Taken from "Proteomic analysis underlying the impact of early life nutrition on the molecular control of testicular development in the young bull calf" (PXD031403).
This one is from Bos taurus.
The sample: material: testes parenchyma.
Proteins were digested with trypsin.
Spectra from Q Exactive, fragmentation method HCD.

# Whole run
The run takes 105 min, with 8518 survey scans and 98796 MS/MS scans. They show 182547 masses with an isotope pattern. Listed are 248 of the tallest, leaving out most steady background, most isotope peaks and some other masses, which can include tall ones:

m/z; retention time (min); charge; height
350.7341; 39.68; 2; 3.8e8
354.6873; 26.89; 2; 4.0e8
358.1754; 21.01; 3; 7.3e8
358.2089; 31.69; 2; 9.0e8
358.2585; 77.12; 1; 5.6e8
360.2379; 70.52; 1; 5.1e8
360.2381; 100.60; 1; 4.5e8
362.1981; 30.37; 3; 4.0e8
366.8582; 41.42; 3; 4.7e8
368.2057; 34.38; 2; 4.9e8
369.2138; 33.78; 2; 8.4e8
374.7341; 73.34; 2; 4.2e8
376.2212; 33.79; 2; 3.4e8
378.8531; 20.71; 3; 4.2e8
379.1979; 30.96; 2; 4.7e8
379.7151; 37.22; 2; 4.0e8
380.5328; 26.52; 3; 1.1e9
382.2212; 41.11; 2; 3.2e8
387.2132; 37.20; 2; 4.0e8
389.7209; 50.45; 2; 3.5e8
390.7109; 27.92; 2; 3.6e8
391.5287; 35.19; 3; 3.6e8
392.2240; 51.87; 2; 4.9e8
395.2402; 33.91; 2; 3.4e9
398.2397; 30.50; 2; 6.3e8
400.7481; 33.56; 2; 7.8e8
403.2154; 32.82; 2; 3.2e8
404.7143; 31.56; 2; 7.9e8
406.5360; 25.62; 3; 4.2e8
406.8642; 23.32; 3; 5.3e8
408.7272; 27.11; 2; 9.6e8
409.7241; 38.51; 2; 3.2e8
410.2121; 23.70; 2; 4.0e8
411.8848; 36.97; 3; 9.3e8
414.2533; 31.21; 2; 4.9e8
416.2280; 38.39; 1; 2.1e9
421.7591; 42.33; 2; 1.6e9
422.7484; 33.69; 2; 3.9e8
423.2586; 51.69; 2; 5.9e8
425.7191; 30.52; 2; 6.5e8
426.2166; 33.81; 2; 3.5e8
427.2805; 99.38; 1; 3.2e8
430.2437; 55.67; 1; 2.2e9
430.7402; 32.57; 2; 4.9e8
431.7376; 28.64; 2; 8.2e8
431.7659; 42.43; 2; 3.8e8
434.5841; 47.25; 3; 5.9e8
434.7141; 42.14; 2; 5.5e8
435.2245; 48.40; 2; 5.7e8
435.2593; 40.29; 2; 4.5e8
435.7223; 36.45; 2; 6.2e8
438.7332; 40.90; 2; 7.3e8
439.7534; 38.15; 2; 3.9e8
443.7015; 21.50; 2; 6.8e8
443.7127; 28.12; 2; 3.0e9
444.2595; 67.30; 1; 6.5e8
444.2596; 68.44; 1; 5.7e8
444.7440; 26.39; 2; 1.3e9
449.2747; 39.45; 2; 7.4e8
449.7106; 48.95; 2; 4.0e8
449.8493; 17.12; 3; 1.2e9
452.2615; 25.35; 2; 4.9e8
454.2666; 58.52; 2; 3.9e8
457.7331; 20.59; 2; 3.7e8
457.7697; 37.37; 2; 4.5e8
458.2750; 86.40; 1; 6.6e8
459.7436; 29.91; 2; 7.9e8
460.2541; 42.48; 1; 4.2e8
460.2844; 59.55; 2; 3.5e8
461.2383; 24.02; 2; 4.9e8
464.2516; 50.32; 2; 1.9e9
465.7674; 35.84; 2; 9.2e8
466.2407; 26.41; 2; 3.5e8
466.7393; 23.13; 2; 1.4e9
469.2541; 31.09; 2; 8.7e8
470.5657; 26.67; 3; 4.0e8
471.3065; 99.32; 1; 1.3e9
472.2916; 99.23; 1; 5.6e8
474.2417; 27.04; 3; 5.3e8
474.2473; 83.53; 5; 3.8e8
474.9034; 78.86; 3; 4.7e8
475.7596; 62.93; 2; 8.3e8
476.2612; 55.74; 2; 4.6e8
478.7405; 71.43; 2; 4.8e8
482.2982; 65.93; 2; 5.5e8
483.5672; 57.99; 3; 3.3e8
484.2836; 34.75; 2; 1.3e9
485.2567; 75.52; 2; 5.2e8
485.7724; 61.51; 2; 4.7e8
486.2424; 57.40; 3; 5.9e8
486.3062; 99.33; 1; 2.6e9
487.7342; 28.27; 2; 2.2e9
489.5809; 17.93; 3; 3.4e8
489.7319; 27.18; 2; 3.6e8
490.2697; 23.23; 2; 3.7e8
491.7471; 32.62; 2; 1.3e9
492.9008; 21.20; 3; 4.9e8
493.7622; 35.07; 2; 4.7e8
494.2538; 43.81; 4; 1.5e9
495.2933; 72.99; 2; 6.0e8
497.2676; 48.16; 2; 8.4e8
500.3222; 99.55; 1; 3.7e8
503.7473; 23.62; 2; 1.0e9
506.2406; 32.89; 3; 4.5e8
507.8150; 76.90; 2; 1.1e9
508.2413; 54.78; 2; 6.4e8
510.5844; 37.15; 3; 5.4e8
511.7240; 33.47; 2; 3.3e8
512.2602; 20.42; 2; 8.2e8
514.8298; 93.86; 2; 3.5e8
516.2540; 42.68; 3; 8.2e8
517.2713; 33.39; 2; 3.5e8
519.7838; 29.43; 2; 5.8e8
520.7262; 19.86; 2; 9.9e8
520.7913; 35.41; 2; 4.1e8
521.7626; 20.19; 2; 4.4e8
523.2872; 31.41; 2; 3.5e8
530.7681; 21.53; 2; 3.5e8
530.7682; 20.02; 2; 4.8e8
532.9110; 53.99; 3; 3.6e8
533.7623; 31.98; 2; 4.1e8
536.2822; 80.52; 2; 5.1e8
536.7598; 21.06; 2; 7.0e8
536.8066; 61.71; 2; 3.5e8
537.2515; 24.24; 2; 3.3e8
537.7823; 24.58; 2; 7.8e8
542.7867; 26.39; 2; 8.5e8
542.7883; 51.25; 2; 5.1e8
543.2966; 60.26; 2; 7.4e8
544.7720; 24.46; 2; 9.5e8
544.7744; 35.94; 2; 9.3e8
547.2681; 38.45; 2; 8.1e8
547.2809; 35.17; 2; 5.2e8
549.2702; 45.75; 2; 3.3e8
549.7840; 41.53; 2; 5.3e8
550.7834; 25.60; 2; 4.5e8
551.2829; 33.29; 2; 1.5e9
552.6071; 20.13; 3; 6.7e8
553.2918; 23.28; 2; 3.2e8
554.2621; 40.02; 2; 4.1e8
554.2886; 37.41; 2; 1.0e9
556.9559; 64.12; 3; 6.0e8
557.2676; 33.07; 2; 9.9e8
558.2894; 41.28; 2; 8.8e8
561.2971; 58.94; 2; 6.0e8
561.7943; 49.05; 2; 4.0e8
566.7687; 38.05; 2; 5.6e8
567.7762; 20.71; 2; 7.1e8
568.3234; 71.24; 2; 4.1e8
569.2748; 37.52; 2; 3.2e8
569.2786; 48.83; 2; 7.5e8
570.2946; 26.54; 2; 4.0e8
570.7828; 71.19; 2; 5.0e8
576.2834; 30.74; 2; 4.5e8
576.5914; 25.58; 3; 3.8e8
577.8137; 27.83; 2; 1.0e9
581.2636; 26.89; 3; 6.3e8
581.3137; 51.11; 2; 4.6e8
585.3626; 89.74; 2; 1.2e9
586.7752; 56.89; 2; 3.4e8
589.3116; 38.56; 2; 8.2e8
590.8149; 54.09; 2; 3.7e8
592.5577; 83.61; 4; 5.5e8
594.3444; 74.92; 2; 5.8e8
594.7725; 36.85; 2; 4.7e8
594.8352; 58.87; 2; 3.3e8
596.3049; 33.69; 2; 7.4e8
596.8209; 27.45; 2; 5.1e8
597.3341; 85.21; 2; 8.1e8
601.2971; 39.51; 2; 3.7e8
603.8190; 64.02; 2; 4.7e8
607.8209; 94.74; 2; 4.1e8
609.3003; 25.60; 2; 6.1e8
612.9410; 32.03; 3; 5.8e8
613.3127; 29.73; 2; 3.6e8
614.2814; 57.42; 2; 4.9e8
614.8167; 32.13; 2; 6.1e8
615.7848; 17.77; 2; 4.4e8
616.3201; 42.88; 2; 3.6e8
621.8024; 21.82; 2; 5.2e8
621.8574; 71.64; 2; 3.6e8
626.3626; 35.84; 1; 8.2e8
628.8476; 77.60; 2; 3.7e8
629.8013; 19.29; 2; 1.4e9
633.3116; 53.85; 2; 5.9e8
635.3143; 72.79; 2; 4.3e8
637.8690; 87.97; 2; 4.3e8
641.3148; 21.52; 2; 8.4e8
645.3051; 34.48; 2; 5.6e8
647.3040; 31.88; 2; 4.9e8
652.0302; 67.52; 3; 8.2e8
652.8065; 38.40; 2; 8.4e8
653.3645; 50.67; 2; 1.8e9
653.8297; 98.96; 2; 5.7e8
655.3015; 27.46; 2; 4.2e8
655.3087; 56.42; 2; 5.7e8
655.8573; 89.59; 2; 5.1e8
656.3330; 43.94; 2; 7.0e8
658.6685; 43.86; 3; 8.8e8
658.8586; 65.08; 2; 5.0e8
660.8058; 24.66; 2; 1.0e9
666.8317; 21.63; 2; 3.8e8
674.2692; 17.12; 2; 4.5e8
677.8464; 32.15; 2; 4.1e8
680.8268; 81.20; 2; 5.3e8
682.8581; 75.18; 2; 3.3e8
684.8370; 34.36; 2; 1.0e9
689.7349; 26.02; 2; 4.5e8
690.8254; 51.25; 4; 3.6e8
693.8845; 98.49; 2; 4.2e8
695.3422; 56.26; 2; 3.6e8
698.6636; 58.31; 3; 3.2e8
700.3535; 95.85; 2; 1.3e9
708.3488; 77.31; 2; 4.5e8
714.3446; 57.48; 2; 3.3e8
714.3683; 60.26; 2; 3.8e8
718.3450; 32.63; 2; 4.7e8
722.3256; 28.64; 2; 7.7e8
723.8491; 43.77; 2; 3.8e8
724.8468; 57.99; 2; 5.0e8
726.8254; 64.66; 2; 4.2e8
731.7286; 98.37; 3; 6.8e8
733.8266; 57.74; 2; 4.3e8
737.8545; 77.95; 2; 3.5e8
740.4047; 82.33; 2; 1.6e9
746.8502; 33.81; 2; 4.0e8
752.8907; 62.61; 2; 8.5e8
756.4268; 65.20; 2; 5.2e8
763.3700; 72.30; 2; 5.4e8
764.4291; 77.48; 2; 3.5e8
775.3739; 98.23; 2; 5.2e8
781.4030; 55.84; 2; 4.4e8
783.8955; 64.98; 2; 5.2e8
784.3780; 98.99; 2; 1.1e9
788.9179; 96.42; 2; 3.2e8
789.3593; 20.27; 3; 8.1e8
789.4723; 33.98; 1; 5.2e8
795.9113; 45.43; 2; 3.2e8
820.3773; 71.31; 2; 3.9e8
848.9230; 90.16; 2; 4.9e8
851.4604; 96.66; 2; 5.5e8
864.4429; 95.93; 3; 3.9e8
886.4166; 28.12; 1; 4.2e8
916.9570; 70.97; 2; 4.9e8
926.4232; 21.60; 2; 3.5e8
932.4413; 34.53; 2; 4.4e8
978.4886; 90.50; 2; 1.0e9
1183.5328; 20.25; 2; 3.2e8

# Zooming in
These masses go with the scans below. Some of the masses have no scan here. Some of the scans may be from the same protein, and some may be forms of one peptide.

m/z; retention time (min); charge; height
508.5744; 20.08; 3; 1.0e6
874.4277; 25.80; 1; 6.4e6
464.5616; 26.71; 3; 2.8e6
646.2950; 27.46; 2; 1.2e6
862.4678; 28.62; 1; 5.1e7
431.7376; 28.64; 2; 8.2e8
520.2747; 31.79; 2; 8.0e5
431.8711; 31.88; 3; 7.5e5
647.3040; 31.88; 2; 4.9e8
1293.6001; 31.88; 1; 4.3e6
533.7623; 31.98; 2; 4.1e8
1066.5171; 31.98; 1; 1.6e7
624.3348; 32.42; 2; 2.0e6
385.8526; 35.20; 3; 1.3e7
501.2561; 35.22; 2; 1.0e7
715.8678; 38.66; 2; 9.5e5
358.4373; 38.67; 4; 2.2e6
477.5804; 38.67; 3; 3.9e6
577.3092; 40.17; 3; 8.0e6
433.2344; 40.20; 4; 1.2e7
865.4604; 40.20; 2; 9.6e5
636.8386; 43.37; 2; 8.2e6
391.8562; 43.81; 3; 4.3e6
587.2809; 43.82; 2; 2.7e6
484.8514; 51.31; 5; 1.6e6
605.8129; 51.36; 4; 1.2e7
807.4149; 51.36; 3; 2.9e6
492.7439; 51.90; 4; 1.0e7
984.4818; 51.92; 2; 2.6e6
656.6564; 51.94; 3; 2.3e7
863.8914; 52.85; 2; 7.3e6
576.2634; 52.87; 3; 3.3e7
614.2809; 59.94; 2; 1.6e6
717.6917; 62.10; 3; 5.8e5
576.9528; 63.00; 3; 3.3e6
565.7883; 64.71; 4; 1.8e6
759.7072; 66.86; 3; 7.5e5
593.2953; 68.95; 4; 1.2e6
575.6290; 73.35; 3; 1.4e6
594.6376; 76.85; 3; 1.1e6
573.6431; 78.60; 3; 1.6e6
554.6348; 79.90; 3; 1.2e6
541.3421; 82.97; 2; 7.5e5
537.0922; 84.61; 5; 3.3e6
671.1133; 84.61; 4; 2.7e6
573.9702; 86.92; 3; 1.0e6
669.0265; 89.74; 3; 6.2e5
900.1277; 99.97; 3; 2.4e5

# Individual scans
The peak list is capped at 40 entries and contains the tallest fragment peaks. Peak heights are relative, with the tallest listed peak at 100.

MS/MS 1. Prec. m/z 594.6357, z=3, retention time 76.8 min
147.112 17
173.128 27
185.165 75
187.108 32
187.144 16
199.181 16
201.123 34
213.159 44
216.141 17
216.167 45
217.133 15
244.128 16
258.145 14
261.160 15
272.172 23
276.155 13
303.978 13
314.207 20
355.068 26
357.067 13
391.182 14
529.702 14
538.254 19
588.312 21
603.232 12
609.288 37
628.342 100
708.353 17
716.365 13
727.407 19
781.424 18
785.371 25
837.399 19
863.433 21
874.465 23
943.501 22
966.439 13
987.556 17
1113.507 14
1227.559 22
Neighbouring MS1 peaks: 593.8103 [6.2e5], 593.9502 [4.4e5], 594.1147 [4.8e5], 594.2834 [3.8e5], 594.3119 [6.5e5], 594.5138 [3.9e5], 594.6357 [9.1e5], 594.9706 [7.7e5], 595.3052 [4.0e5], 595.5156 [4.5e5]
Assignment: VLVGK(cm)NFEEVAFDEK (medium)
Protein: Protein disulfide-isomerase (P4HB, P05307), if the peptide is right
Explained peaks: 147.112 (y1 +K); 276.155 (y2 +E); 391.182 (y3 +D); 538.254 (y4 +F); 609.288 (y5 +A); 708.353 (y6 +V); 837.399 (y7 +E); 966.439 (y8 +E); 1113.507 (y9 +F); 1227.559 (y10 +N); 785.371 (y13^2 +VGK(cm)); 213.159 (b2 +VL); 258.145 (y2-H2O); 185.165 (a2)

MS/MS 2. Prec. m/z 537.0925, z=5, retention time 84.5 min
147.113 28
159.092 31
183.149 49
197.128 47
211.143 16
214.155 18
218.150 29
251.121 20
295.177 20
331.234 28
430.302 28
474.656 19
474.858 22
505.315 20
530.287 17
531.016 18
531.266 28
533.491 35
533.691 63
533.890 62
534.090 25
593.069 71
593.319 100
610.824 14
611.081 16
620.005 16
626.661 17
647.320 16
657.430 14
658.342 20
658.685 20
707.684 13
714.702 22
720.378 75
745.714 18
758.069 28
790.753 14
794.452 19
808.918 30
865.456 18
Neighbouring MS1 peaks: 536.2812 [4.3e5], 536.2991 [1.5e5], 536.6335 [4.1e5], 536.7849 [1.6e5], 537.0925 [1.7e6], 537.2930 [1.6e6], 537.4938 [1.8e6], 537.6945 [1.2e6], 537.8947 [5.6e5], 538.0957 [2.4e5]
Assignment: QLAPIWDKLGETYKDHENIVIAK (high)
Protein: Protein disulfide-isomerase (P4HB, P05307)
Explained peaks: 147.113 (y1 +K); 218.150 (y2 +A); 331.234 (y3 +I); 430.302 (y4 +V); 657.430 (y6 +NI); 808.918 (y14^2); 865.456 (y15^2 +L); 620.005 (y16^3 +K); 720.378 (y18^3 +WD); 758.069 (y19^3 +I); 474.656 (y20^5 +P); 295.177 (b3-H2O); 505.315 (b5-H2O); 214.155 (a2); 533.491 (precursor-H2O^5); 533.691 (precursor-NH3^5); 183.149 (int. PI-CO); 211.143 (int. PI); 159.092 (immonium W); 474.858 (y20^5 iso1); 533.890 (precursor-NH3^5 iso1); 534.090 (precursor-NH3^5 iso2)

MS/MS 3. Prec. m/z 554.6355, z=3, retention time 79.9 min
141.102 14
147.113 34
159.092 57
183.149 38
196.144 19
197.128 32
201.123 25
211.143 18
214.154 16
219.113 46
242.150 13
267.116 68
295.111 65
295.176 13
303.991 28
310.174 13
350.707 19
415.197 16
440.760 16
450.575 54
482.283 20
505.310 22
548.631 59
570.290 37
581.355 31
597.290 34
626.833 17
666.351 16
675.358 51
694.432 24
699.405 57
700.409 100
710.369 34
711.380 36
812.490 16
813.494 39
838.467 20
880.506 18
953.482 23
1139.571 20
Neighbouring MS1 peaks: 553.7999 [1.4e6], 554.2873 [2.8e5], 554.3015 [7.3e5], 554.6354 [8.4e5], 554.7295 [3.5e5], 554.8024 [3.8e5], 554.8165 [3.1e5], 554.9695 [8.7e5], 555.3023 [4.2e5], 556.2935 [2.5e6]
Assignment: QLAPIWDKLGETYK (high)
Protein: Protein disulfide-isomerase (P4HB, P05307)
Explained peaks: 147.113 (y1 +K); 310.174 (y2 +Y); 597.290 (y5 +GET); 710.369 (y6 +L); 838.467 (y7 +K); 953.482 (y8 +D); 1139.571 (y9 +W); 570.290 (y9^2); 626.833 (y10^2 +I); 675.358 (y11^2 +P); 450.575 (y11^3); 242.150 (b2 +QL); 666.351 (y11-H2O^2); 295.176 (b3-H2O); 505.310 (b5-H2O); 214.154 (a2); 548.631 (precursor-H2O^3); 159.092 (immonium W)
Likely also present: DIWLVIHGR (2+, m/z 554.82): 415.197 (b3); 482.283 (y4); 581.355 (y5); 694.432 (y6)

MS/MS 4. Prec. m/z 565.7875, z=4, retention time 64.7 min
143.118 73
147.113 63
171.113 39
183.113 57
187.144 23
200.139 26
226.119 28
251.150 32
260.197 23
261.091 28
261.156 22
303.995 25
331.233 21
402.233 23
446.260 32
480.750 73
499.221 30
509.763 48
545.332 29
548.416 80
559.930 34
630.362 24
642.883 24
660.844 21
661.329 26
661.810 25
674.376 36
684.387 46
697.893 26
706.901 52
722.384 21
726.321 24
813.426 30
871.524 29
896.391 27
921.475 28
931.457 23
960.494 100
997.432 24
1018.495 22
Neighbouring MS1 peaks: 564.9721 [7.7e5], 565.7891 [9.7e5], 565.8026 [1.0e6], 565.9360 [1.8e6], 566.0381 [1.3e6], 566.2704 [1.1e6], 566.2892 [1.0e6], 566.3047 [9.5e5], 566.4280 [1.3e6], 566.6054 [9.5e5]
Assignment: MDSTANEVEAVK(cam)VHSFPTLK (very low); alternatively MDSTANEVEAVKVH(cam)SFPTLK (very low)
The doubt is over which residue is modified.
Protein: Protein disulfide-isomerase (P4HB, P05307), if the peptide is right
Explained peaks (best match): 147.113 (y1 +K); 260.197 (y2 +L); 706.901 (y12^2); 674.376 (y6-H2O); 697.893 (y12-H2O^2)

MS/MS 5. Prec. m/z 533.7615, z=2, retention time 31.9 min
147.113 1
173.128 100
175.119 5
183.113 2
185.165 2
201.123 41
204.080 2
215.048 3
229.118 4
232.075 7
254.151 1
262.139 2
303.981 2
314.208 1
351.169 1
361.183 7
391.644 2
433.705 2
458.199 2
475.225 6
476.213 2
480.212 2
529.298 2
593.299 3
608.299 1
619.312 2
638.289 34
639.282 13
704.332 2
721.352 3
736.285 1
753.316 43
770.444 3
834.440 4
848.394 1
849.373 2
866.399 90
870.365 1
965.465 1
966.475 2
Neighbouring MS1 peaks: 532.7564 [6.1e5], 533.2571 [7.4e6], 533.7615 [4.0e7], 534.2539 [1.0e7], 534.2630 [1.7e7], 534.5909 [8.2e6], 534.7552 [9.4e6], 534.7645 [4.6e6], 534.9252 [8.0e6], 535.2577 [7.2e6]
Assignment: TVIDYNGER (high)
Protein: Protein disulfide-isomerase (P4HB, P05307)
Explained peaks: 175.119 (y1 +R); 361.183 (y3 +GE); 475.225 (y4 +N); 638.289 (y5 +Y); 753.316 (y6 +D); 866.399 (y7 +I); 433.705 (y7^2); 965.465 (y8 +V); 201.123 (b2 +TV); 314.208 (b3 +I); 458.199 (y4-NH3); 736.285 (y6-NH3); 848.394 (y7-H2O); 849.373 (y7-NH3); 183.113 (b2-H2O); 173.128 (a2); 229.118 (int. ID); 966.475 (y8 iso1)

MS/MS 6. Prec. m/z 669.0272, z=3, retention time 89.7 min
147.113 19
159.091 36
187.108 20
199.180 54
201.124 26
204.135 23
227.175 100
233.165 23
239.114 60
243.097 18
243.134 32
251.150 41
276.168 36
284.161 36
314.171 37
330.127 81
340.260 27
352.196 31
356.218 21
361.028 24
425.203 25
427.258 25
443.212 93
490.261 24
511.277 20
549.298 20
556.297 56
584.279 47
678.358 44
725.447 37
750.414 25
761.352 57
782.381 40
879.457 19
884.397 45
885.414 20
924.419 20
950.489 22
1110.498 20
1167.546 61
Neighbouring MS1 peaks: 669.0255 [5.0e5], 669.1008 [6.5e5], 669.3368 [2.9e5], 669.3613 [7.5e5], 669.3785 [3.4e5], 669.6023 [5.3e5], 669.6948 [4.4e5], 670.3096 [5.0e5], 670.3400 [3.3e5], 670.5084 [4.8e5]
Assignment: THILLFLPK(cm)SVSDYEGK (low)
Protein: Protein disulfide-isomerase (P4HB, P05307), if the peptide is right
Explained peaks: 147.113 (y1 +K); 204.135 (y2 +G); 884.397 (y8); 1167.546 (y10 +PK(cm)); 584.279 (y10^2); 239.114 (b2 +TH); 352.196 (b3 +I); 725.447 (b6 +LLF); 187.108 (y2-NH3); 340.260 (int. ILL)

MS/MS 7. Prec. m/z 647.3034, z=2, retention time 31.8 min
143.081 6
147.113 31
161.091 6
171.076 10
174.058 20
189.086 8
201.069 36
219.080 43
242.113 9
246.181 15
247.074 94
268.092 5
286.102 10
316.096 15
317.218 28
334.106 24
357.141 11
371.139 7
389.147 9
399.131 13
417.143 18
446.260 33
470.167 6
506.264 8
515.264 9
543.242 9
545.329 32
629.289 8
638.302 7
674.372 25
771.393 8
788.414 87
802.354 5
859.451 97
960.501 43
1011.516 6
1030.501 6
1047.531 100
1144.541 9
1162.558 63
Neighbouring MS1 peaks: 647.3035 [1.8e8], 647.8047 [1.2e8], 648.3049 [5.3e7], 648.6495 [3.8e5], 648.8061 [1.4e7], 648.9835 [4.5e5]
Assignment: MDSTANEVEAVK (high)
Protein: Protein disulfide-isomerase (P4HB, P05307)
Explained peaks: 147.113 (y1 +K); 246.181 (y2 +V); 317.218 (y3 +A); 446.260 (y4 +E); 545.329 (y5 +V); 674.372 (y6 +E); 788.414 (y7 +N); 859.451 (y8 +A); 960.501 (y9 +T); 1047.531 (y10 +S); 1162.558 (y11 +D); 247.074 (b2 +MD); 334.106 (b3 +S); 771.393 (y7-NH3); 1030.501 (y10-NH3); 515.264 (y10-H2O^2); 1144.541 (y11-H2O); 316.096 (b3-H2O); 417.143 (b4-H2O); 219.080 (a2); 638.302 (precursor-H2O^2); 161.091 (int. ST-CO); 171.076 (int. ST-H2O); 189.086 (int. ST)

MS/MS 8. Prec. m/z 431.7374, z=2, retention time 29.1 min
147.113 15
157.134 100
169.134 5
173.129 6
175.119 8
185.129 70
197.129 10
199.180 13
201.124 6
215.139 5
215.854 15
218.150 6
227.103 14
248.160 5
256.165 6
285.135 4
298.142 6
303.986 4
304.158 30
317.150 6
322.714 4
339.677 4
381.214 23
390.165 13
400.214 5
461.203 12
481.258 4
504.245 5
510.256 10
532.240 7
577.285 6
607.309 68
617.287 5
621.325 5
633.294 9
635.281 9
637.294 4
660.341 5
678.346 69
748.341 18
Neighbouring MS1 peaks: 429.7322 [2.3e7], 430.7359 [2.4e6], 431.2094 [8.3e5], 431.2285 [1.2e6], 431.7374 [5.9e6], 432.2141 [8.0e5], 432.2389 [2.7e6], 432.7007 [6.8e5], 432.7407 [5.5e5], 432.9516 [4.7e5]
Assignment: ALAPEYAK (high)
Protein: Protein disulfide-isomerase (P4HB, P05307)
Explained peaks: 147.113 (y1 +K); 218.150 (y2 +A); 381.214 (y3 +Y); 510.256 (y4 +E); 607.309 (y5 +P); 304.158 (y5^2); 678.346 (y6 +A); 339.677 (y6^2); 185.129 (b2 +AL); 256.165 (b3 +A); 201.124 (y2-NH3); 660.341 (y6-H2O); 157.134 (a2); 227.103 (int. PE); 298.142 (int. APE); 390.165 (int. PEY); 461.203 (int. APEY)

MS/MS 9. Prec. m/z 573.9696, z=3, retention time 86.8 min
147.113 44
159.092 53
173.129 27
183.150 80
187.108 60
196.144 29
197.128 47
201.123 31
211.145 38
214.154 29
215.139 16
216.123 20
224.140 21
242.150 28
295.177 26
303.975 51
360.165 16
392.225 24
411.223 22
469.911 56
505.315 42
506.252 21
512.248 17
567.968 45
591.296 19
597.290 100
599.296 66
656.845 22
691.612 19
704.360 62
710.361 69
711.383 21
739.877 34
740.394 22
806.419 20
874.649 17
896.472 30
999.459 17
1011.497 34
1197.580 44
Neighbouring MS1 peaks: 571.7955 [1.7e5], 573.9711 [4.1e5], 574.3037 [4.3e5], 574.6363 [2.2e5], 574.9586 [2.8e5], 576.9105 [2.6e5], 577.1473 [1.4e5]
Compared with scan 3, this peptide measures about 58.00 Da heavier. Recurring here: scan 3's b2, y1 and y5. Moved by the same mass, divided by the ion's charge: that scan's y7 to 896.472, y8 to 1011.497, y9 to 1197.580, y9^2 to 599.296, y11^2 to 704.360.
Assignment: QLAPIWDK(cm)LGETYK (medium)
Protein: Protein disulfide-isomerase (P4HB, P05307), if the peptide is right
Explained peaks: 147.113 (y1 +K); 411.223 (y3 +TY); 597.290 (y5 +GE); 896.472 (y7 +K(cm)L); 1011.497 (y8 +D); 506.252 (y8^2); 1197.580 (y9 +W); 599.296 (y9^2); 704.360 (y11^2 +PI); 469.911 (y11^3); 739.877 (y12^2 +A); 242.150 (b2 +QL); 224.140 (b2-H2O); 295.177 (b3-H2O); 392.225 (b4-H2O); 505.315 (b5-H2O); 806.419 (b7-H2O); 214.154 (a2); 567.968 (precursor-H2O^3); 183.150 (int. PI-CO); 211.145 (int. PI); 512.248 (int. PIWD); 159.092 (immonium W)

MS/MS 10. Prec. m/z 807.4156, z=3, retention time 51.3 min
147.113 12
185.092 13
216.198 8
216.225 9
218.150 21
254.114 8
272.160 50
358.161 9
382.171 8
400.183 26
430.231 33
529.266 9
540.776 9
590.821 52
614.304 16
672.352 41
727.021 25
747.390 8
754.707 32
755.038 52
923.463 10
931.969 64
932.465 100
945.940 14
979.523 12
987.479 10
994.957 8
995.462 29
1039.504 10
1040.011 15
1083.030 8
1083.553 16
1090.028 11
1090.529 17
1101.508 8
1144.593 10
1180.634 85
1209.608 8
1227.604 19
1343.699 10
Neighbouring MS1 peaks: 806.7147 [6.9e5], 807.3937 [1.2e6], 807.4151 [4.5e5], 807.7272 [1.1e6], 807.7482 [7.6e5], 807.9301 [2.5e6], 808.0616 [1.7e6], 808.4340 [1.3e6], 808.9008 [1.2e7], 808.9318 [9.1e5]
Assignment: IKPHLM(ox)SQELPDDWDKQPVK (fairly high)
Protein: Protein disulfide-isomerase (P4HB, P05307)
Explained peaks: 147.113 (y1 +K); 1227.604 (y10); 614.304 (y10^2); 1090.028 (y18^2); 727.021 (y18^3); 540.776 (b9^2); 1039.504 (b17^2); 1040.011 (b17^2 iso1); 1090.529 (y18^2 iso1)

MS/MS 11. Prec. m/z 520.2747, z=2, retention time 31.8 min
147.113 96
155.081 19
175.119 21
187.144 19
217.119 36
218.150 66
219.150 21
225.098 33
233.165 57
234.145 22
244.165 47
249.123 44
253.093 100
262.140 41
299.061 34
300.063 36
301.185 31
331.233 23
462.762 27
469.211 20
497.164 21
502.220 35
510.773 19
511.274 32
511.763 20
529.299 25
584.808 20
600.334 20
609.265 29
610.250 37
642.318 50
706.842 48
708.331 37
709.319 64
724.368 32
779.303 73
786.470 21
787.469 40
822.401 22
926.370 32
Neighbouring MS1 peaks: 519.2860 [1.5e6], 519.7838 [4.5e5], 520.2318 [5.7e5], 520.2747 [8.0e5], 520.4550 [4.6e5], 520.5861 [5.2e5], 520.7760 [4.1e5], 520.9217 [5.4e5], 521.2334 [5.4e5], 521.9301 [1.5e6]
Compared with scan 2, this peptide measures about 1641.89 Da lighter. The peaks in common include scan 2's y1, y2 and y3.
Assignment: DHEN(deam)IVIAK (high)
Protein: Protein disulfide-isomerase (P4HB, P05307)
Explained peaks: 147.113 (y1 +K); 218.150 (y2 +A); 331.233 (y3 +I); 787.469 (y7); 462.762 (y8^2 +H); 253.093 (b2 +DH); 497.164 (b4 +EN(deam)); 610.250 (b5 +I); 709.319 (b6 +V); 822.401 (b7 +I); 225.098 (a2); 511.274 (precursor-H2O^2); 511.763 (precursor-NH3^2)

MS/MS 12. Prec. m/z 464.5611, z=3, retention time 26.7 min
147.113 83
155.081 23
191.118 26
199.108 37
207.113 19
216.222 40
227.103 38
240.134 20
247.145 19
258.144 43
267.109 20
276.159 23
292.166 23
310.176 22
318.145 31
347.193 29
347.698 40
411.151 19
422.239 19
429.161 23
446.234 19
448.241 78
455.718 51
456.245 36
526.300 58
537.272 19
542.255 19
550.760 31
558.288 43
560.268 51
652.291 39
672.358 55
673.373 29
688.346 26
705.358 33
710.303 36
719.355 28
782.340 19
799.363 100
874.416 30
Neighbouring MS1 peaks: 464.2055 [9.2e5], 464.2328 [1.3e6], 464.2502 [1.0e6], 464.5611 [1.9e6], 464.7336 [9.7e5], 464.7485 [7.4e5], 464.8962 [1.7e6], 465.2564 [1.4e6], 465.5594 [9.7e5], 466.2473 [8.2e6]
Assignment: YKPESDE(-h2o)LTAEK (low); alternatively YKPES(-h2o)DELTAEK (very low); alternatively YKPESD(-h2o)ELTAEK (very low); alternatively YKPE(-h2o)SDELTAEK (very low)
The doubt is over which residue is modified.
Protein: Protein disulfide-isomerase (P4HB, P05307)
Explained peaks (best match): 147.113 (y1 +K); 276.159 (y2 +E); 347.193 (y3 +A); 448.241 (y4 +T); 672.358 (y6 +E(-h2o)L); 874.416 (y8 +SD); 550.760 (y10^2 +PE); 292.166 (b2 +YK); 258.144 (y2-H2O); 429.161 (int. PESD)

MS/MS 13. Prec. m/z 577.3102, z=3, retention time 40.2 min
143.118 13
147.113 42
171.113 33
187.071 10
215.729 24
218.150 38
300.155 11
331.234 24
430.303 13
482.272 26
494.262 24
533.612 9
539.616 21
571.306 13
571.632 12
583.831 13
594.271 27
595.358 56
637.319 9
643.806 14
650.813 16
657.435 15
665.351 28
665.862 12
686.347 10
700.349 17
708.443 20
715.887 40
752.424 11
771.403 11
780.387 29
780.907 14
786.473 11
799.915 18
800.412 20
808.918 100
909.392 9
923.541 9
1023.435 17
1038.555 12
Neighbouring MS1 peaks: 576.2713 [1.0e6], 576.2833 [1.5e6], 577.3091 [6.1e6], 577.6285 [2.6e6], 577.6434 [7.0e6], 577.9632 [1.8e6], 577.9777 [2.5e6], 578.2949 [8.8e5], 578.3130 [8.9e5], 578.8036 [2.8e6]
Relative to scan 2, this peptide measures about 951.52 Da lighter. Recurring here: that scan's y1, y2, y3, y4, y6 and y14^2.
Assignment: LGETYKDHENIVIAK (high)
Protein: Protein disulfide-isomerase (P4HB, P05307)
Explained peaks: 147.113 (y1 +K); 218.150 (y2 +A); 331.234 (y3 +I); 430.303 (y4 +V); 657.435 (y6 +NI); 786.473 (y7 +E); 1038.555 (y9 +DH); 583.831 (y10^2 +K); 715.887 (y12^2 +TY); 808.918 (y14^2 +GE); 539.616 (y14^3); 171.113 (b2 +LG); 300.155 (b3 +E); 594.271 (b10^2); 650.813 (b11^2 +I); 700.349 (b12^2 +V); 771.403 (y13-H2O^2); 799.915 (y14-H2O^2); 800.412 (y14-NH3^2); 143.118 (a2); 571.306 (precursor-H2O^3); 571.632 (precursor-NH3^3); 187.071 (int. GE)

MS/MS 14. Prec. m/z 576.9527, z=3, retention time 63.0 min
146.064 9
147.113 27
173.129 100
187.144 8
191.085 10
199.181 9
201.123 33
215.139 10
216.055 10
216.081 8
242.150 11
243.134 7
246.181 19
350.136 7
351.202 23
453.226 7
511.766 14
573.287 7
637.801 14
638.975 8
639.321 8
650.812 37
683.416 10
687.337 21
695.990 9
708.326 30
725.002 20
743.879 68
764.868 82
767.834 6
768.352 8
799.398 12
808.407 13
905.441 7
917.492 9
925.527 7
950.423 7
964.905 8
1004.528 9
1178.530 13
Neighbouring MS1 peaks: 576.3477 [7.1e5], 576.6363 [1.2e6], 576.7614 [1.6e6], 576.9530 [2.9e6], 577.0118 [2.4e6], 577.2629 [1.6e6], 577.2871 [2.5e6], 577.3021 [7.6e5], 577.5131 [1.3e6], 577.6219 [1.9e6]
Assignment: TVIDYN(deam)GERTLDGFK (fairly high)
Protein: Protein disulfide-isomerase (P4HB, P05307)
Explained peaks: 147.113 (y1 +K); 351.202 (y3 +GF); 511.766 (y9^2); 650.812 (y11^2 +YN(deam)); 708.326 (y12^2 +D); 764.868 (y13^2 +I); 201.123 (b2 +TV); 173.129 (a2); 187.144 (int. TL-CO); 215.139 (int. TL)

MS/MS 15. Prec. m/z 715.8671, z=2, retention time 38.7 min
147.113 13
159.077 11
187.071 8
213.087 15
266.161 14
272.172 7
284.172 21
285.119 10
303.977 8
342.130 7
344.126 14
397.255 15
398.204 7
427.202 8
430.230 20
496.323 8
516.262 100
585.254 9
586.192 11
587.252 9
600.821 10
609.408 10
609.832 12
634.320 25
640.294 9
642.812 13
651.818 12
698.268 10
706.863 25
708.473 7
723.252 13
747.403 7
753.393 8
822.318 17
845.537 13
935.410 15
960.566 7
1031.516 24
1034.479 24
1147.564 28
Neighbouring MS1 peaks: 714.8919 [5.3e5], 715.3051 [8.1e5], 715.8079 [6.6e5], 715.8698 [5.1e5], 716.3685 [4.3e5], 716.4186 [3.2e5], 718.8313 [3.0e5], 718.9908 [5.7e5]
Assignment: PDEEDHVLVLHK (high)
Protein: Protein disulfide-isomerase (P4HB, P05307)
Explained peaks: 147.113 (y1 +K); 284.172 (y2 +H); 397.255 (y3 +L); 496.323 (y4 +V); 609.408 (y5 +L); 708.473 (y6 +V); 845.537 (y7 +H); 960.566 (y8 +D); 609.832 (y10^2 +EE); 213.087 (b2 +PD); 342.130 (b3 +E); 586.192 (b5 +ED); 723.252 (b6 +H); 822.318 (b7 +V); 935.410 (b8 +L); 1034.479 (b9 +V); 1147.564 (b10 +L); 642.812 (b11^2 +H); 266.161 (y2-H2O); 600.821 (y10-H2O^2); 706.863 (precursor-H2O^2)

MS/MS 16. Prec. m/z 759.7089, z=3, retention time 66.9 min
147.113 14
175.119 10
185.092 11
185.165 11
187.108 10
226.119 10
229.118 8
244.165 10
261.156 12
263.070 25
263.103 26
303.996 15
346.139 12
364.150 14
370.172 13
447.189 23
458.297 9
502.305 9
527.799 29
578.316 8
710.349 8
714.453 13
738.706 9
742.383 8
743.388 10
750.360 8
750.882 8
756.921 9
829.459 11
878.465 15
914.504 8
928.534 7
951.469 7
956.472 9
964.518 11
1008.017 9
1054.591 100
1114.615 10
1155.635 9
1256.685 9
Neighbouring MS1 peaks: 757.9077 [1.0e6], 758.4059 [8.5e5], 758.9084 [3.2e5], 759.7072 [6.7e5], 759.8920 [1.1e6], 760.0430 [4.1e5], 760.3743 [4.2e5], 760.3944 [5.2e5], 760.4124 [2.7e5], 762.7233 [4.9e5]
Assignment: M(ox)DSTANEVEAVK(cm)VHSFPTLK (low)
Protein: Protein disulfide-isomerase (P4HB, P05307), if the peptide is right
Explained peaks: 147.113 (y1 +K); 458.297 (y4 +PTL); 829.459 (y7 +HSF); 928.534 (y8 +V); 1114.615 (y9 +K(cm)); 756.921 (y13^2); 878.465 (y15^2 +NE); 964.518 (y17^2 +TA); 1008.017 (y18^2 +S); 263.070 (b2 +M(ox)D)

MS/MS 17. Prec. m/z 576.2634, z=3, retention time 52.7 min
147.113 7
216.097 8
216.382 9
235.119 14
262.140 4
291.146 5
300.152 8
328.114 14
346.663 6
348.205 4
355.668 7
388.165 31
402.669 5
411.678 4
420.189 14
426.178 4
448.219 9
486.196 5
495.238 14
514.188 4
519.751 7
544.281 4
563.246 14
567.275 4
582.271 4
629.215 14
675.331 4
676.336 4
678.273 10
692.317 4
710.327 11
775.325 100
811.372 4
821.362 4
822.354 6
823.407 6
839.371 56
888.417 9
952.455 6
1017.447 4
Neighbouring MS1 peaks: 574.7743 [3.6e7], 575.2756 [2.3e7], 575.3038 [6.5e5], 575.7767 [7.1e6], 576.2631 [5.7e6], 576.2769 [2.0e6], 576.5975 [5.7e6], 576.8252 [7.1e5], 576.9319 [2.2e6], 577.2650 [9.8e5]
Assignment: PHLM(ox)SQELPDDWDK (high)
Protein: Protein disulfide-isomerase (P4HB, P05307)
Explained peaks: 147.113 (y1 +K); 262.140 (y2 +D); 448.219 (y3 +W); 563.246 (y4 +D); 678.273 (y5 +D); 775.325 (y6 +P); 388.165 (y6^2); 888.417 (y7 +L); 1017.447 (y8 +E); 235.119 (b2 +PH); 348.205 (b3 +L); 495.238 (b4 +M(ox)); 582.271 (b5 +S); 710.327 (b6 +Q); 355.668 (b6^2); 839.371 (b7 +E); 420.189 (b7^2); 952.455 (b8 +L); 216.097 (y3-NH3^2); 692.317 (b6-H2O); 346.663 (b6-H2O^2); 821.362 (b7-H2O); 411.678 (b7-NH3^2); 811.372 (a7); 328.114 (int. PDD)

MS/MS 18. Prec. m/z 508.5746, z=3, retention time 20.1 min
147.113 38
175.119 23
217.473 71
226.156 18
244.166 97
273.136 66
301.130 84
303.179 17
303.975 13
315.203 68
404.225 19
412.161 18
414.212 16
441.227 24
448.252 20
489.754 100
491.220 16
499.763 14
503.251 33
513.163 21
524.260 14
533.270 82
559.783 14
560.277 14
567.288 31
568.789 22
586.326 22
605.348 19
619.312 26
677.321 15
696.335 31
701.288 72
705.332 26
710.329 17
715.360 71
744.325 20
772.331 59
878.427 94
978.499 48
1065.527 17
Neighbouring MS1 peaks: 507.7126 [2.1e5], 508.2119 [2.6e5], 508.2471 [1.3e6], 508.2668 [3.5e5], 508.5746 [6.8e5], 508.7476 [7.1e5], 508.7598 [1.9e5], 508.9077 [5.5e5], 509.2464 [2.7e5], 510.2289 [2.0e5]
Assignment: NGDTASPK(cam)EYTAGR (medium)
Protein: Protein disulfide-isomerase (P4HB, P05307), if the peptide is right
Explained peaks: 175.119 (y1 +R); 303.179 (y3 +AG); 404.225 (y4 +T); 567.288 (y5 +Y); 696.335 (y6 +E); 441.227 (y7^2 +K(cam)); 978.499 (y8 +P); 489.754 (y8^2); 1065.527 (y9 +S); 533.270 (y9^2); 568.789 (y10^2 +A); 619.312 (y11^2 +T); 705.332 (y13^2 +GD); 524.260 (y9-H2O^2); 559.783 (y10-H2O^2); 560.277 (y10-NH3^2)

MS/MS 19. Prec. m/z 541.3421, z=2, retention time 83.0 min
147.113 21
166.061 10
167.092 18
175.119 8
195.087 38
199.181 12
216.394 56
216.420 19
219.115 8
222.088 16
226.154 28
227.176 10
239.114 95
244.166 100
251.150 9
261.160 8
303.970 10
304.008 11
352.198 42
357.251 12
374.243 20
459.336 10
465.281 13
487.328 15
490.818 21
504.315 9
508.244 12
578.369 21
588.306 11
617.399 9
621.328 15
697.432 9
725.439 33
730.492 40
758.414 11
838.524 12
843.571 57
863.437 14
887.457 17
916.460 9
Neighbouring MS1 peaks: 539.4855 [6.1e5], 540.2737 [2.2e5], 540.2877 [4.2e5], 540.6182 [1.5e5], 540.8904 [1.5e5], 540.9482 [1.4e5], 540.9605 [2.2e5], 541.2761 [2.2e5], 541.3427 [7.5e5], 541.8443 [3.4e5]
Assignment: THILLFLPK (high)
Protein: Protein disulfide-isomerase (P4HB, P05307)
Explained peaks: 147.113 (y1 +K); 244.166 (y2 +P); 357.251 (y3 +L); 504.315 (y4 +F); 617.399 (y5 +L); 730.492 (y6 +L); 843.571 (y7 +I); 490.818 (y8^2 +H); 239.114 (b2 +TH); 352.198 (b3 +I); 465.281 (b4 +L); 578.369 (b5 +L); 725.439 (b6 +F); 838.524 (b7 +L); 226.154 (y2-H2O); 199.181 (int. IL-CO); 227.176 (int. IL); 251.150 (int. HI); 261.160 (int. LF); 374.243 (int. LLF); 487.328 (int. ILLF)

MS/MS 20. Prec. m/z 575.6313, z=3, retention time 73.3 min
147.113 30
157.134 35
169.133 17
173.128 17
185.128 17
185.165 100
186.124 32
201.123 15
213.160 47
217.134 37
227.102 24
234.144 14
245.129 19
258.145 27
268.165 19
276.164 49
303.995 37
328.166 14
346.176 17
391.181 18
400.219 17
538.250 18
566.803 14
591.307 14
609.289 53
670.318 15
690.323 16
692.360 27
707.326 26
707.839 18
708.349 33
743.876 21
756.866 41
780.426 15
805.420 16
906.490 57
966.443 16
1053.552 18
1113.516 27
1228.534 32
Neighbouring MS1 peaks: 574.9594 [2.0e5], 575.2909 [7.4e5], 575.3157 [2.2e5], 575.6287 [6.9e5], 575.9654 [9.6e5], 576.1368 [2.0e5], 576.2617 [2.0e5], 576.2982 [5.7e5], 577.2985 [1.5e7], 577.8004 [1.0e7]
Assignment: VLVGKN(deam)FEEVAFDEK (high)
Protein: Protein disulfide-isomerase (P4HB, P05307)
Explained peaks: 147.113 (y1 +K); 391.181 (y3 +DE); 538.250 (y4 +F); 609.289 (y5 +A); 708.349 (y6 +V); 966.443 (y8 +EE); 1113.516 (y9 +F); 1228.534 (y10 +N(deam)); 707.326 (y12^2 +GK); 756.866 (y13^2 +V); 213.160 (b2 +VL); 258.145 (y2-H2O); 185.165 (a2); 186.124 (int. GK); 400.219 (int. VGKN(deam))

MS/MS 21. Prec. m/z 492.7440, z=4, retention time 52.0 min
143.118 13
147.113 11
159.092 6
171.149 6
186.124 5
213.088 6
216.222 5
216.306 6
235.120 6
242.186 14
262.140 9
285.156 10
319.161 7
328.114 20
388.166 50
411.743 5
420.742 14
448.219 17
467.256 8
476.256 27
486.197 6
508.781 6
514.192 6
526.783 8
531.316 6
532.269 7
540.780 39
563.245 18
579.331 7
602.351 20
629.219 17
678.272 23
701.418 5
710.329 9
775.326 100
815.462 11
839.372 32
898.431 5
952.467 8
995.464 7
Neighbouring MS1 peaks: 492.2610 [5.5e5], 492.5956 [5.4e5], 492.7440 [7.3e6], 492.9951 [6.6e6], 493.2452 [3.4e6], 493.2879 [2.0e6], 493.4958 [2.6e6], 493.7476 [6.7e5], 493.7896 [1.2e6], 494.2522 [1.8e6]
Relative to scan 17, the neutral mass is about 241.18 Da heavier. The peaks in common include that scan's y1, y2, y3, y4, y5, y6 and y6^2. Shifted by that mass, divided by the ion's charge: that scan's b6^2 to 476.256 (b8^2 here), b7^2 to 540.780 (b9^2 here).
Assignment: IKPHLM(ox)SQELPDDWDK (high)
Protein: Protein disulfide-isomerase (P4HB, P05307)
Explained peaks: 147.113 (y1 +K); 262.140 (y2 +D); 448.219 (y3 +W); 563.245 (y4 +D); 678.272 (y5 +D); 775.326 (y6 +P); 388.166 (y6^2); 242.186 (b2 +IK); 476.256 (b8^2); 540.780 (b9^2 +E); 467.256 (b8-H2O^2); 532.269 (b9-NH3^2); 213.088 (int. PD); 235.120 (int. PH); 328.114 (int. PDD); 514.192 (int. PDDW); 629.219 (int. PDDWD); 710.329 (int. PHLM(ox)SQ); 159.092 (immonium W)

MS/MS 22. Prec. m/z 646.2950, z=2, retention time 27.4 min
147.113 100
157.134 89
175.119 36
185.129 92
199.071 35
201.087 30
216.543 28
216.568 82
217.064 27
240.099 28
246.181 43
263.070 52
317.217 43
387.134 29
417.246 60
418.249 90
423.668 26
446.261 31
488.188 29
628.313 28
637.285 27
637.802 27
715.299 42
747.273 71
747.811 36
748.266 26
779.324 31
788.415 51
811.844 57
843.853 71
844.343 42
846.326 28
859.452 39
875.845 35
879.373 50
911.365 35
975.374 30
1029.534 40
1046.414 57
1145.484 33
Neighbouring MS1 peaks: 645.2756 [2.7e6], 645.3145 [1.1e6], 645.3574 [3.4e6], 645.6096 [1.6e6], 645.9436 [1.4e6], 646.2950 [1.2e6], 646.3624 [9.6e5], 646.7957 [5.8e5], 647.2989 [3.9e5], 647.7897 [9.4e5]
Compared with scan 7, the neutral mass is about 2.02 Da lighter. Recurring here: that scan's y1, y2, y3, y4, y7 and y8.
Assignment: M(ox)DST(-h2o)ANEVEAVK (low); alternatively M(ox)DS(-h2o)TANEVEAVK (very low)
The doubt is over which residue is modified.
Protein: Protein disulfide-isomerase (P4HB, P05307)
Explained peaks (best match): 147.113 (y1 +K); 246.181 (y2 +V); 317.217 (y3 +A); 446.261 (y4 +E); 788.415 (y7 +NEV); 859.452 (y8 +A); 1029.534 (y10 +ST(-h2o)); 263.070 (b2 +M(ox)D); 747.273 (b7); 846.326 (b8 +V); 975.374 (b9 +E); 1046.414 (b10 +A); 1145.484 (b11 +V); 199.071 (b2-CH4SO); 637.285 (precursor-H2O^2)

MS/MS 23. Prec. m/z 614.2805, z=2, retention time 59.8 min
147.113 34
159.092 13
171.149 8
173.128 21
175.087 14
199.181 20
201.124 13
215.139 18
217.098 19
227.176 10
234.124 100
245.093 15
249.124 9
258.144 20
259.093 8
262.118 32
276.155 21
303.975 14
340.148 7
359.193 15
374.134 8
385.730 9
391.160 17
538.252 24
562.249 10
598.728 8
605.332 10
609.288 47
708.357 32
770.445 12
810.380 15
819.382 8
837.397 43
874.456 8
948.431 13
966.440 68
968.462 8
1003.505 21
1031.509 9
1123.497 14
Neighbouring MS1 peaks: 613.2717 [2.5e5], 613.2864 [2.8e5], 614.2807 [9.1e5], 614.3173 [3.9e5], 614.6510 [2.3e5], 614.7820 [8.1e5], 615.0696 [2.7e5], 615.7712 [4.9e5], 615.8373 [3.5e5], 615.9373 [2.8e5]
Relative to scan 20, this peptide measures about 497.33 Da lighter. Recurring here: that scan's y1, y4, y5, y6 and y8.
Assignment: NFEEVAFDEK (high)
Protein: Protein disulfide-isomerase (P4HB, P05307)
Explained peaks: 147.113 (y1 +K); 276.155 (y2 +E); 538.252 (y4 +FD); 609.288 (y5 +A); 708.357 (y6 +V); 837.397 (y7 +E); 966.440 (y8 +E); 262.118 (b2 +NF); 391.160 (b3 +E); 258.144 (y2-H2O); 948.431 (y8-H2O); 245.093 (b2-NH3); 374.134 (b3-NH3); 234.124 (a2); 259.093 (int. EE)

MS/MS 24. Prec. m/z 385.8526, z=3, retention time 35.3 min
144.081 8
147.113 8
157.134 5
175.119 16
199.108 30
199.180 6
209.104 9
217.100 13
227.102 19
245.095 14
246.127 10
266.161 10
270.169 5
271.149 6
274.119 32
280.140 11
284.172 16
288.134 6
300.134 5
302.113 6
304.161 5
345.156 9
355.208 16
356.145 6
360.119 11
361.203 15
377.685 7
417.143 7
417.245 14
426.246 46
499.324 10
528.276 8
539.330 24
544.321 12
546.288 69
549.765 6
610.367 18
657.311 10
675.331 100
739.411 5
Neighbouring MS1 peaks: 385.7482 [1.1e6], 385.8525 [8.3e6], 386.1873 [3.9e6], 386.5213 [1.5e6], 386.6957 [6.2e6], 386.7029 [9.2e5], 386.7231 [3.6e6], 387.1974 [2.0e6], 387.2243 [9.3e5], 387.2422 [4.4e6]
Assignment: GN(-nh3)FDEALAAHK (medium)
Protein: Protein disulfide-isomerase (P4HB, P05307), if the peptide is right
Explained peaks: 147.113 (y1 +K); 284.172 (y2 +H); 355.208 (y3 +A); 426.246 (y4 +A); 539.330 (y5 +L); 270.169 (y5^2); 610.367 (y6 +A); 739.411 (y7 +E); 549.765 (y10^2 +N(-nh3)FD); 302.113 (b3 +GN(-nh3)F); 417.143 (b4 +D); 266.161 (y2-H2O); 361.203 (y7-H2O^2); 274.119 (a3); 280.140 (int. AAH); 360.119 (int. N(-nh3)FD)

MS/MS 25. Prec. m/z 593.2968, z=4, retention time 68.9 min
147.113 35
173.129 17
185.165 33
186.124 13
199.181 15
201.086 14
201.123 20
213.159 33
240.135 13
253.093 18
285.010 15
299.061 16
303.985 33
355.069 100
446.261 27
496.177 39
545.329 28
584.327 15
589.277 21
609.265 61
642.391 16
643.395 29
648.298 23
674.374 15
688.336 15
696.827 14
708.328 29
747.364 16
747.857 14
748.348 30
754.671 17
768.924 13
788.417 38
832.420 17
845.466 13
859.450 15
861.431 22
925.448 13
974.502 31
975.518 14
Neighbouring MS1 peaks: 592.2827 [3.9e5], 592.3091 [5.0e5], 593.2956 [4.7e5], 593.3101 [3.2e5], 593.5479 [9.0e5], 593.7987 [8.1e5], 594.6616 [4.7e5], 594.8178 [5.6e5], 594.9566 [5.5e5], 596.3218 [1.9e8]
Against scan 7, this peptide measures about 1076.57 Da heavier. Shared peaks include that scan's y1, y4, y5, y6, y7 and y8.
Assignment: DHENIVIAK(cam)MDSTANEVEAVK (medium)
Protein: Protein disulfide-isomerase (P4HB, P05307), if the peptide is right
Explained peaks: 147.113 (y1 +K); 446.261 (y4 +EAV); 545.329 (y5 +V); 674.374 (y6 +E); 788.417 (y7 +N); 859.450 (y8 +A); 253.093 (b2 +DH); 496.177 (b4 +EN); 609.265 (b5 +I); 708.328 (b6 +V); 696.827 (b12-H2O^2); 747.364 (b13-H2O^2); 747.857 (b13-NH3^2)

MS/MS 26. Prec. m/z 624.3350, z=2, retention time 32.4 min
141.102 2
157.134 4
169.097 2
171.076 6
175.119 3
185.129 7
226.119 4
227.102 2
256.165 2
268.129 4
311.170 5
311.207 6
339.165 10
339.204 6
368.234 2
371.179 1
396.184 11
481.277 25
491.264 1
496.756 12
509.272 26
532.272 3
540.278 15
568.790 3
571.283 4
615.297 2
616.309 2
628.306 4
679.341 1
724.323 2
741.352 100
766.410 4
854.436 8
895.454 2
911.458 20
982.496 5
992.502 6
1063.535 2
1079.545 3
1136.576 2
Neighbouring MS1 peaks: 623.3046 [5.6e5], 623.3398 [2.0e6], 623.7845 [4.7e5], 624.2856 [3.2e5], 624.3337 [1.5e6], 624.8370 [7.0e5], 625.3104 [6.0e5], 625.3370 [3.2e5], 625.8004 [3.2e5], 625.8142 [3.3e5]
Assignment: ALAPEYAK(cm)AAGK (very low)
Protein: Protein disulfide-isomerase (P4HB, P05307), if the peptide is right
Explained peaks: 766.410 (y7); 895.454 (y8 +E); 992.502 (y9 +P); 496.756 (y9^2); 1063.535 (y10 +A); 532.272 (y10^2); 185.129 (b2 +AL); 256.165 (b3 +A); 157.134 (a2)

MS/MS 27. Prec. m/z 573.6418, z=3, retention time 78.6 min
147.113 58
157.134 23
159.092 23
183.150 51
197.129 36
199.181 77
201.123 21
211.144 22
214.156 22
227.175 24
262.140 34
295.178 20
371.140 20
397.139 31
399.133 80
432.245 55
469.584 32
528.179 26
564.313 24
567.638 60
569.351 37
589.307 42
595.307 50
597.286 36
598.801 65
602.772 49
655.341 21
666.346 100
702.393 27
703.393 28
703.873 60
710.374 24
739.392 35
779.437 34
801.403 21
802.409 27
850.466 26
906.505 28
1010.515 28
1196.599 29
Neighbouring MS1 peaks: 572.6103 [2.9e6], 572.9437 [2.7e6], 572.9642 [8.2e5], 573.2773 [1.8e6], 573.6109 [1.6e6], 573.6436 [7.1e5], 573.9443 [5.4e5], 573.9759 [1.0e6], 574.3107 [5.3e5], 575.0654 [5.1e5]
Relative to scan 3, the neutral mass is about 57.02 Da heavier. Recurring here: scan 3's y1, y5 and y6. Shifted by that mass, divided by the ion's charge: scan 3's y8 to 1010.515, y9 to 1196.599, y9^2 to 598.801, y10^2 to 655.341, y11^2 to 703.873.
Assignment: QLAPIWDK(cam)LGETYK (medium)
Protein: Protein disulfide-isomerase (P4HB, P05307), if the peptide is right
Explained peaks: 147.113 (y1 +K); 597.286 (y5); 710.374 (y6 +L); 1010.515 (y8 +DK(cam)); 1196.599 (y9 +W); 598.801 (y9^2); 655.341 (y10^2 +I); 703.873 (y11^2 +P); 469.584 (y11^3); 739.392 (y12^2 +A); 295.178 (b3-H2O); 214.156 (a2); 567.638 (precursor-H2O^3); 159.092 (immonium W)

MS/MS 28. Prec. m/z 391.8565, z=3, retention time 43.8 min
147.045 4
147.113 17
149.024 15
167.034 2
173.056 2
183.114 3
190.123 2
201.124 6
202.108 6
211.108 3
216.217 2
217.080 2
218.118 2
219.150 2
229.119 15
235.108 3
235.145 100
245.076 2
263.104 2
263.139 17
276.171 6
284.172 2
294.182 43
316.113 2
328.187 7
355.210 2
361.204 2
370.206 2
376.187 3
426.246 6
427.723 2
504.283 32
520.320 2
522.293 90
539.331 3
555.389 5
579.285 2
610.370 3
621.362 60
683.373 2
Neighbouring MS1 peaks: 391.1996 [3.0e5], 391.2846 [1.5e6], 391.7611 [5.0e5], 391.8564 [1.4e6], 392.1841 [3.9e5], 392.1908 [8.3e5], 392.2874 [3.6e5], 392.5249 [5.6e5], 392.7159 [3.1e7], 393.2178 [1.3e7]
Assignment: GN(deam)FDEALAAHK (high)
Protein: Protein disulfide-isomerase (P4HB, P05307)
Explained peaks: 147.113 (y1 +K); 284.172 (y2 +H); 355.210 (y3 +A); 426.246 (y4 +A); 539.331 (y5 +L); 610.370 (y6 +A); 370.206 (y7^2 +E); 427.723 (y8^2 +D); 173.056 (b2 +GN(deam)); 361.204 (y7-H2O^2); 316.113 (int. DEA)

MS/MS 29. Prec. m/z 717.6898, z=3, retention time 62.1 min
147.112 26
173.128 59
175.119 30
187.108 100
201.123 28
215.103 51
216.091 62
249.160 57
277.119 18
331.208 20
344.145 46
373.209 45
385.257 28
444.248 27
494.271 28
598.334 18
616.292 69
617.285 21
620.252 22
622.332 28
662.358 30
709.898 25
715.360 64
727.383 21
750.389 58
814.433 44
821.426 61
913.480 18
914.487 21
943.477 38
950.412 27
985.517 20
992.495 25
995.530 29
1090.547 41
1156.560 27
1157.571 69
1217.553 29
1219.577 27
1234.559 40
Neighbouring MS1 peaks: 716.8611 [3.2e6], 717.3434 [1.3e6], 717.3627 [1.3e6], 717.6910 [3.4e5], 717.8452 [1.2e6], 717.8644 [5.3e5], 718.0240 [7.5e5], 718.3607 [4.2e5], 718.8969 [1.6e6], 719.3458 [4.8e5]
Assignment: LAK(cm)VDATEESDLAQQYGVR (very low)
Protein: Protein disulfide-isomerase (P4HB, P05307), if the peptide is right
Explained peaks: 175.119 (y1 +R); 331.208 (y3 +GV); 494.271 (y4 +Y); 622.332 (y5 +Q); 750.389 (y6 +Q); 821.426 (y7 +A); 1217.553 (b11)

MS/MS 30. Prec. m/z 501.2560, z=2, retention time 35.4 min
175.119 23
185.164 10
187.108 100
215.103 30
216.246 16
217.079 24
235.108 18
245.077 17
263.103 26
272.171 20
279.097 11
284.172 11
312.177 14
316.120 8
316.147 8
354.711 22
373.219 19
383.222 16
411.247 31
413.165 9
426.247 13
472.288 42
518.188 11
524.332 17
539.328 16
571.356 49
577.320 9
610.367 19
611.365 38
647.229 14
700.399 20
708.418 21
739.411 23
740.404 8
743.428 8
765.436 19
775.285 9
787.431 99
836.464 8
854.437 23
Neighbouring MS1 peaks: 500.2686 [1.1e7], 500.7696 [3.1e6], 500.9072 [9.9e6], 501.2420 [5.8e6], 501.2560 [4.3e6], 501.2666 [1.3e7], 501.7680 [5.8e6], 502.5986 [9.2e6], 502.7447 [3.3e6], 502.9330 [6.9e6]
Relative to scan 28, the neutral mass is about 172.05 Da lighter. The peaks in common include scan 28's y2, y4, y5 and y6.
Assignment: FDEALAAHK (high)
Protein: Protein disulfide-isomerase (P4HB, P05307)
Explained peaks: 284.172 (y2 +HK); 426.247 (y4 +AA); 539.328 (y5 +L); 610.367 (y6 +A); 739.411 (y7 +E); 854.437 (y8 +D); 263.103 (b2 +FD); 235.108 (a2)

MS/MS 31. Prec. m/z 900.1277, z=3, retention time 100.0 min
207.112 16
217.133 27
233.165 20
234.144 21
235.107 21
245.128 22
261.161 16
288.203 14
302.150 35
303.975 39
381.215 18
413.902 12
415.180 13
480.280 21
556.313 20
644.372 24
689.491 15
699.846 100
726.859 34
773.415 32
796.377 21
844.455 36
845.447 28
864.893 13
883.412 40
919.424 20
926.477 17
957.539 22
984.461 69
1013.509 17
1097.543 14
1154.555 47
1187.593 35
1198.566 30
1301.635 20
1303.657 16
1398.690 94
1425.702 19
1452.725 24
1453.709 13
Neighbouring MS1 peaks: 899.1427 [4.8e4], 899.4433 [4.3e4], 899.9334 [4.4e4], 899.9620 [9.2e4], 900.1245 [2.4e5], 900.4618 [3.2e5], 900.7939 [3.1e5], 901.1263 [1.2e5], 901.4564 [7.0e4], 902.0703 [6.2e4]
Assignment: QFLLAAEAIDDIPFGITSNSDVFSK (high)
Protein: a variant or close relative of Protein disulfide-isomerase (P4HB, P05307)
Explained peaks: 234.144 (y2 +SK); 381.215 (y3 +F); 480.280 (y4 +V); 796.377 (y7 +NSD); 883.412 (y8 +S); 984.461 (y9 +T); 1097.543 (y10 +I); 1154.555 (y11 +G); 1301.635 (y12 +F); 1398.690 (y13 +P); 699.846 (y13^2); 644.372 (b6); 773.415 (b7 +E); 844.455 (b8 +A); 957.539 (b9 +I); 1187.593 (b11 +DD); 556.313 (b5-NH3); 207.112 (int. FS-CO); 217.133 (int. PF-CO); 233.165 (int. FL-CO); 235.107 (int. FS); 245.128 (int. PF); 261.161 (int. FL); 302.150 (int. PFG); 415.180 (int. AIDD)

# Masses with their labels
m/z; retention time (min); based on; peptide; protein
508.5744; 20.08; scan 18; NGDTASPK(cam)EYTAGR (uncertain); P4HB, if the peptide is right
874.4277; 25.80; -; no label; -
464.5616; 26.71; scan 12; YKPESDE(-h2o)LTAEK (site uncertain); P4HB
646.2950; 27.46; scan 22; M(ox)DST(-h2o)ANEVEAVK (site uncertain); P4HB
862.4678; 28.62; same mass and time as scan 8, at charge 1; ALAPEYAK; P4HB
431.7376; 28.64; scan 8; ALAPEYAK; P4HB
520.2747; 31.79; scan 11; DHEN(deam)IVIAK; P4HB
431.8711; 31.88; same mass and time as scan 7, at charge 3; MDSTANEVEAVK; P4HB
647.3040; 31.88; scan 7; MDSTANEVEAVK; P4HB
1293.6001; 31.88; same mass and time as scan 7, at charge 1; MDSTANEVEAVK; P4HB
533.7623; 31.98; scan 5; TVIDYNGER; P4HB
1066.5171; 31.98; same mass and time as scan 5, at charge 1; TVIDYNGER; P4HB
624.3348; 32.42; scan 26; ALAPEYAK(cm)AAGK (only a guess); P4HB, if the peptide is right
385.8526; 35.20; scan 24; GN(-nh3)FDEALAAHK (uncertain); P4HB, if the peptide is right
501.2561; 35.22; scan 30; FDEALAAHK; P4HB
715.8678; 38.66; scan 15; PDEEDHVLVLHK; P4HB
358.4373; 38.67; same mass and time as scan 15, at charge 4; PDEEDHVLVLHK; P4HB
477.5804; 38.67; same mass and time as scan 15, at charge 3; PDEEDHVLVLHK; P4HB
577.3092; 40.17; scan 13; LGETYKDHENIVIAK; P4HB
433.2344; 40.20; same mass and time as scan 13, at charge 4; LGETYKDHENIVIAK; P4HB
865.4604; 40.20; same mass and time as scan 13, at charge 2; LGETYKDHENIVIAK; P4HB
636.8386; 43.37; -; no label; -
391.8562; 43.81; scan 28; GN(deam)FDEALAAHK; P4HB
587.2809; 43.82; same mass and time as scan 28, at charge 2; GN(deam)FDEALAAHK; P4HB
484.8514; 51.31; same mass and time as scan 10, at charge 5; IKPHLM(ox)SQELPDDWDKQPVK; P4HB
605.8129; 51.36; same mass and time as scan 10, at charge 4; IKPHLM(ox)SQELPDDWDKQPVK; P4HB
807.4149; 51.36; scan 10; IKPHLM(ox)SQELPDDWDKQPVK; P4HB
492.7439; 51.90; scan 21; IKPHLM(ox)SQELPDDWDK; P4HB
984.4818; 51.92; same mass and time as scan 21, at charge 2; IKPHLM(ox)SQELPDDWDK; P4HB
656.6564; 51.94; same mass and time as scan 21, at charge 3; IKPHLM(ox)SQELPDDWDK; P4HB
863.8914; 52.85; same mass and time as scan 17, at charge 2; PHLM(ox)SQELPDDWDK; P4HB
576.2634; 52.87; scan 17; PHLM(ox)SQELPDDWDK; P4HB
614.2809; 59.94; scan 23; NFEEVAFDEK; P4HB
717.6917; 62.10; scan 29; LAK(cm)VDATEESDLAQQYGVR (only a guess); P4HB, if the peptide is right
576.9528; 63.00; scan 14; TVIDYN(deam)GERTLDGFK; P4HB
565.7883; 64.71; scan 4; MDSTANEVEAVK(cam)VHSFPTLK (only a guess); P4HB, if the peptide is right
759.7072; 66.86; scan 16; M(ox)DSTANEVEAVK(cm)VHSFPTLK (only a guess); P4HB, if the peptide is right
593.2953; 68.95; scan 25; DHENIVIAK(cam)MDSTANEVEAVK (uncertain); P4HB, if the peptide is right
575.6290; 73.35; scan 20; VLVGKN(deam)FEEVAFDEK; P4HB
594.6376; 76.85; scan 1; VLVGK(cm)NFEEVAFDEK (uncertain); P4HB, if the peptide is right
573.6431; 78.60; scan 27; QLAPIWDK(cam)LGETYK (uncertain); P4HB, if the peptide is right
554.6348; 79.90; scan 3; QLAPIWDKLGETYK; P4HB
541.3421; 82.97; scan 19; THILLFLPK; P4HB
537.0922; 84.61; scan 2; QLAPIWDKLGETYKDHENIVIAK; P4HB
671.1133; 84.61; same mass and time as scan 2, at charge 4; QLAPIWDKLGETYKDHENIVIAK; P4HB
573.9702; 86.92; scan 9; QLAPIWDK(cm)LGETYK (uncertain); P4HB, if the peptide is right
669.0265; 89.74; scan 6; THILLFLPK(cm)SVSDYEGK (only a guess); P4HB, if the peptide is right
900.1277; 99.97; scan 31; QFLLAAEAIDDIPFGITSNSDVFSK; a variant or close relative of P4HB

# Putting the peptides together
- Scans 2, 3, 5, 7, 8, 10, 11, 12, 13, 14, 15, 17, 19, 20, 21, 22, 23, 28, 30 and 31: 19 peptides of Protein disulfide-isomerase (P4HB, P05307) or of its close relatives. Scans 1, 4, 6, 9, 16, 18, 24, 25, 26, 27 and 29 may belong here too.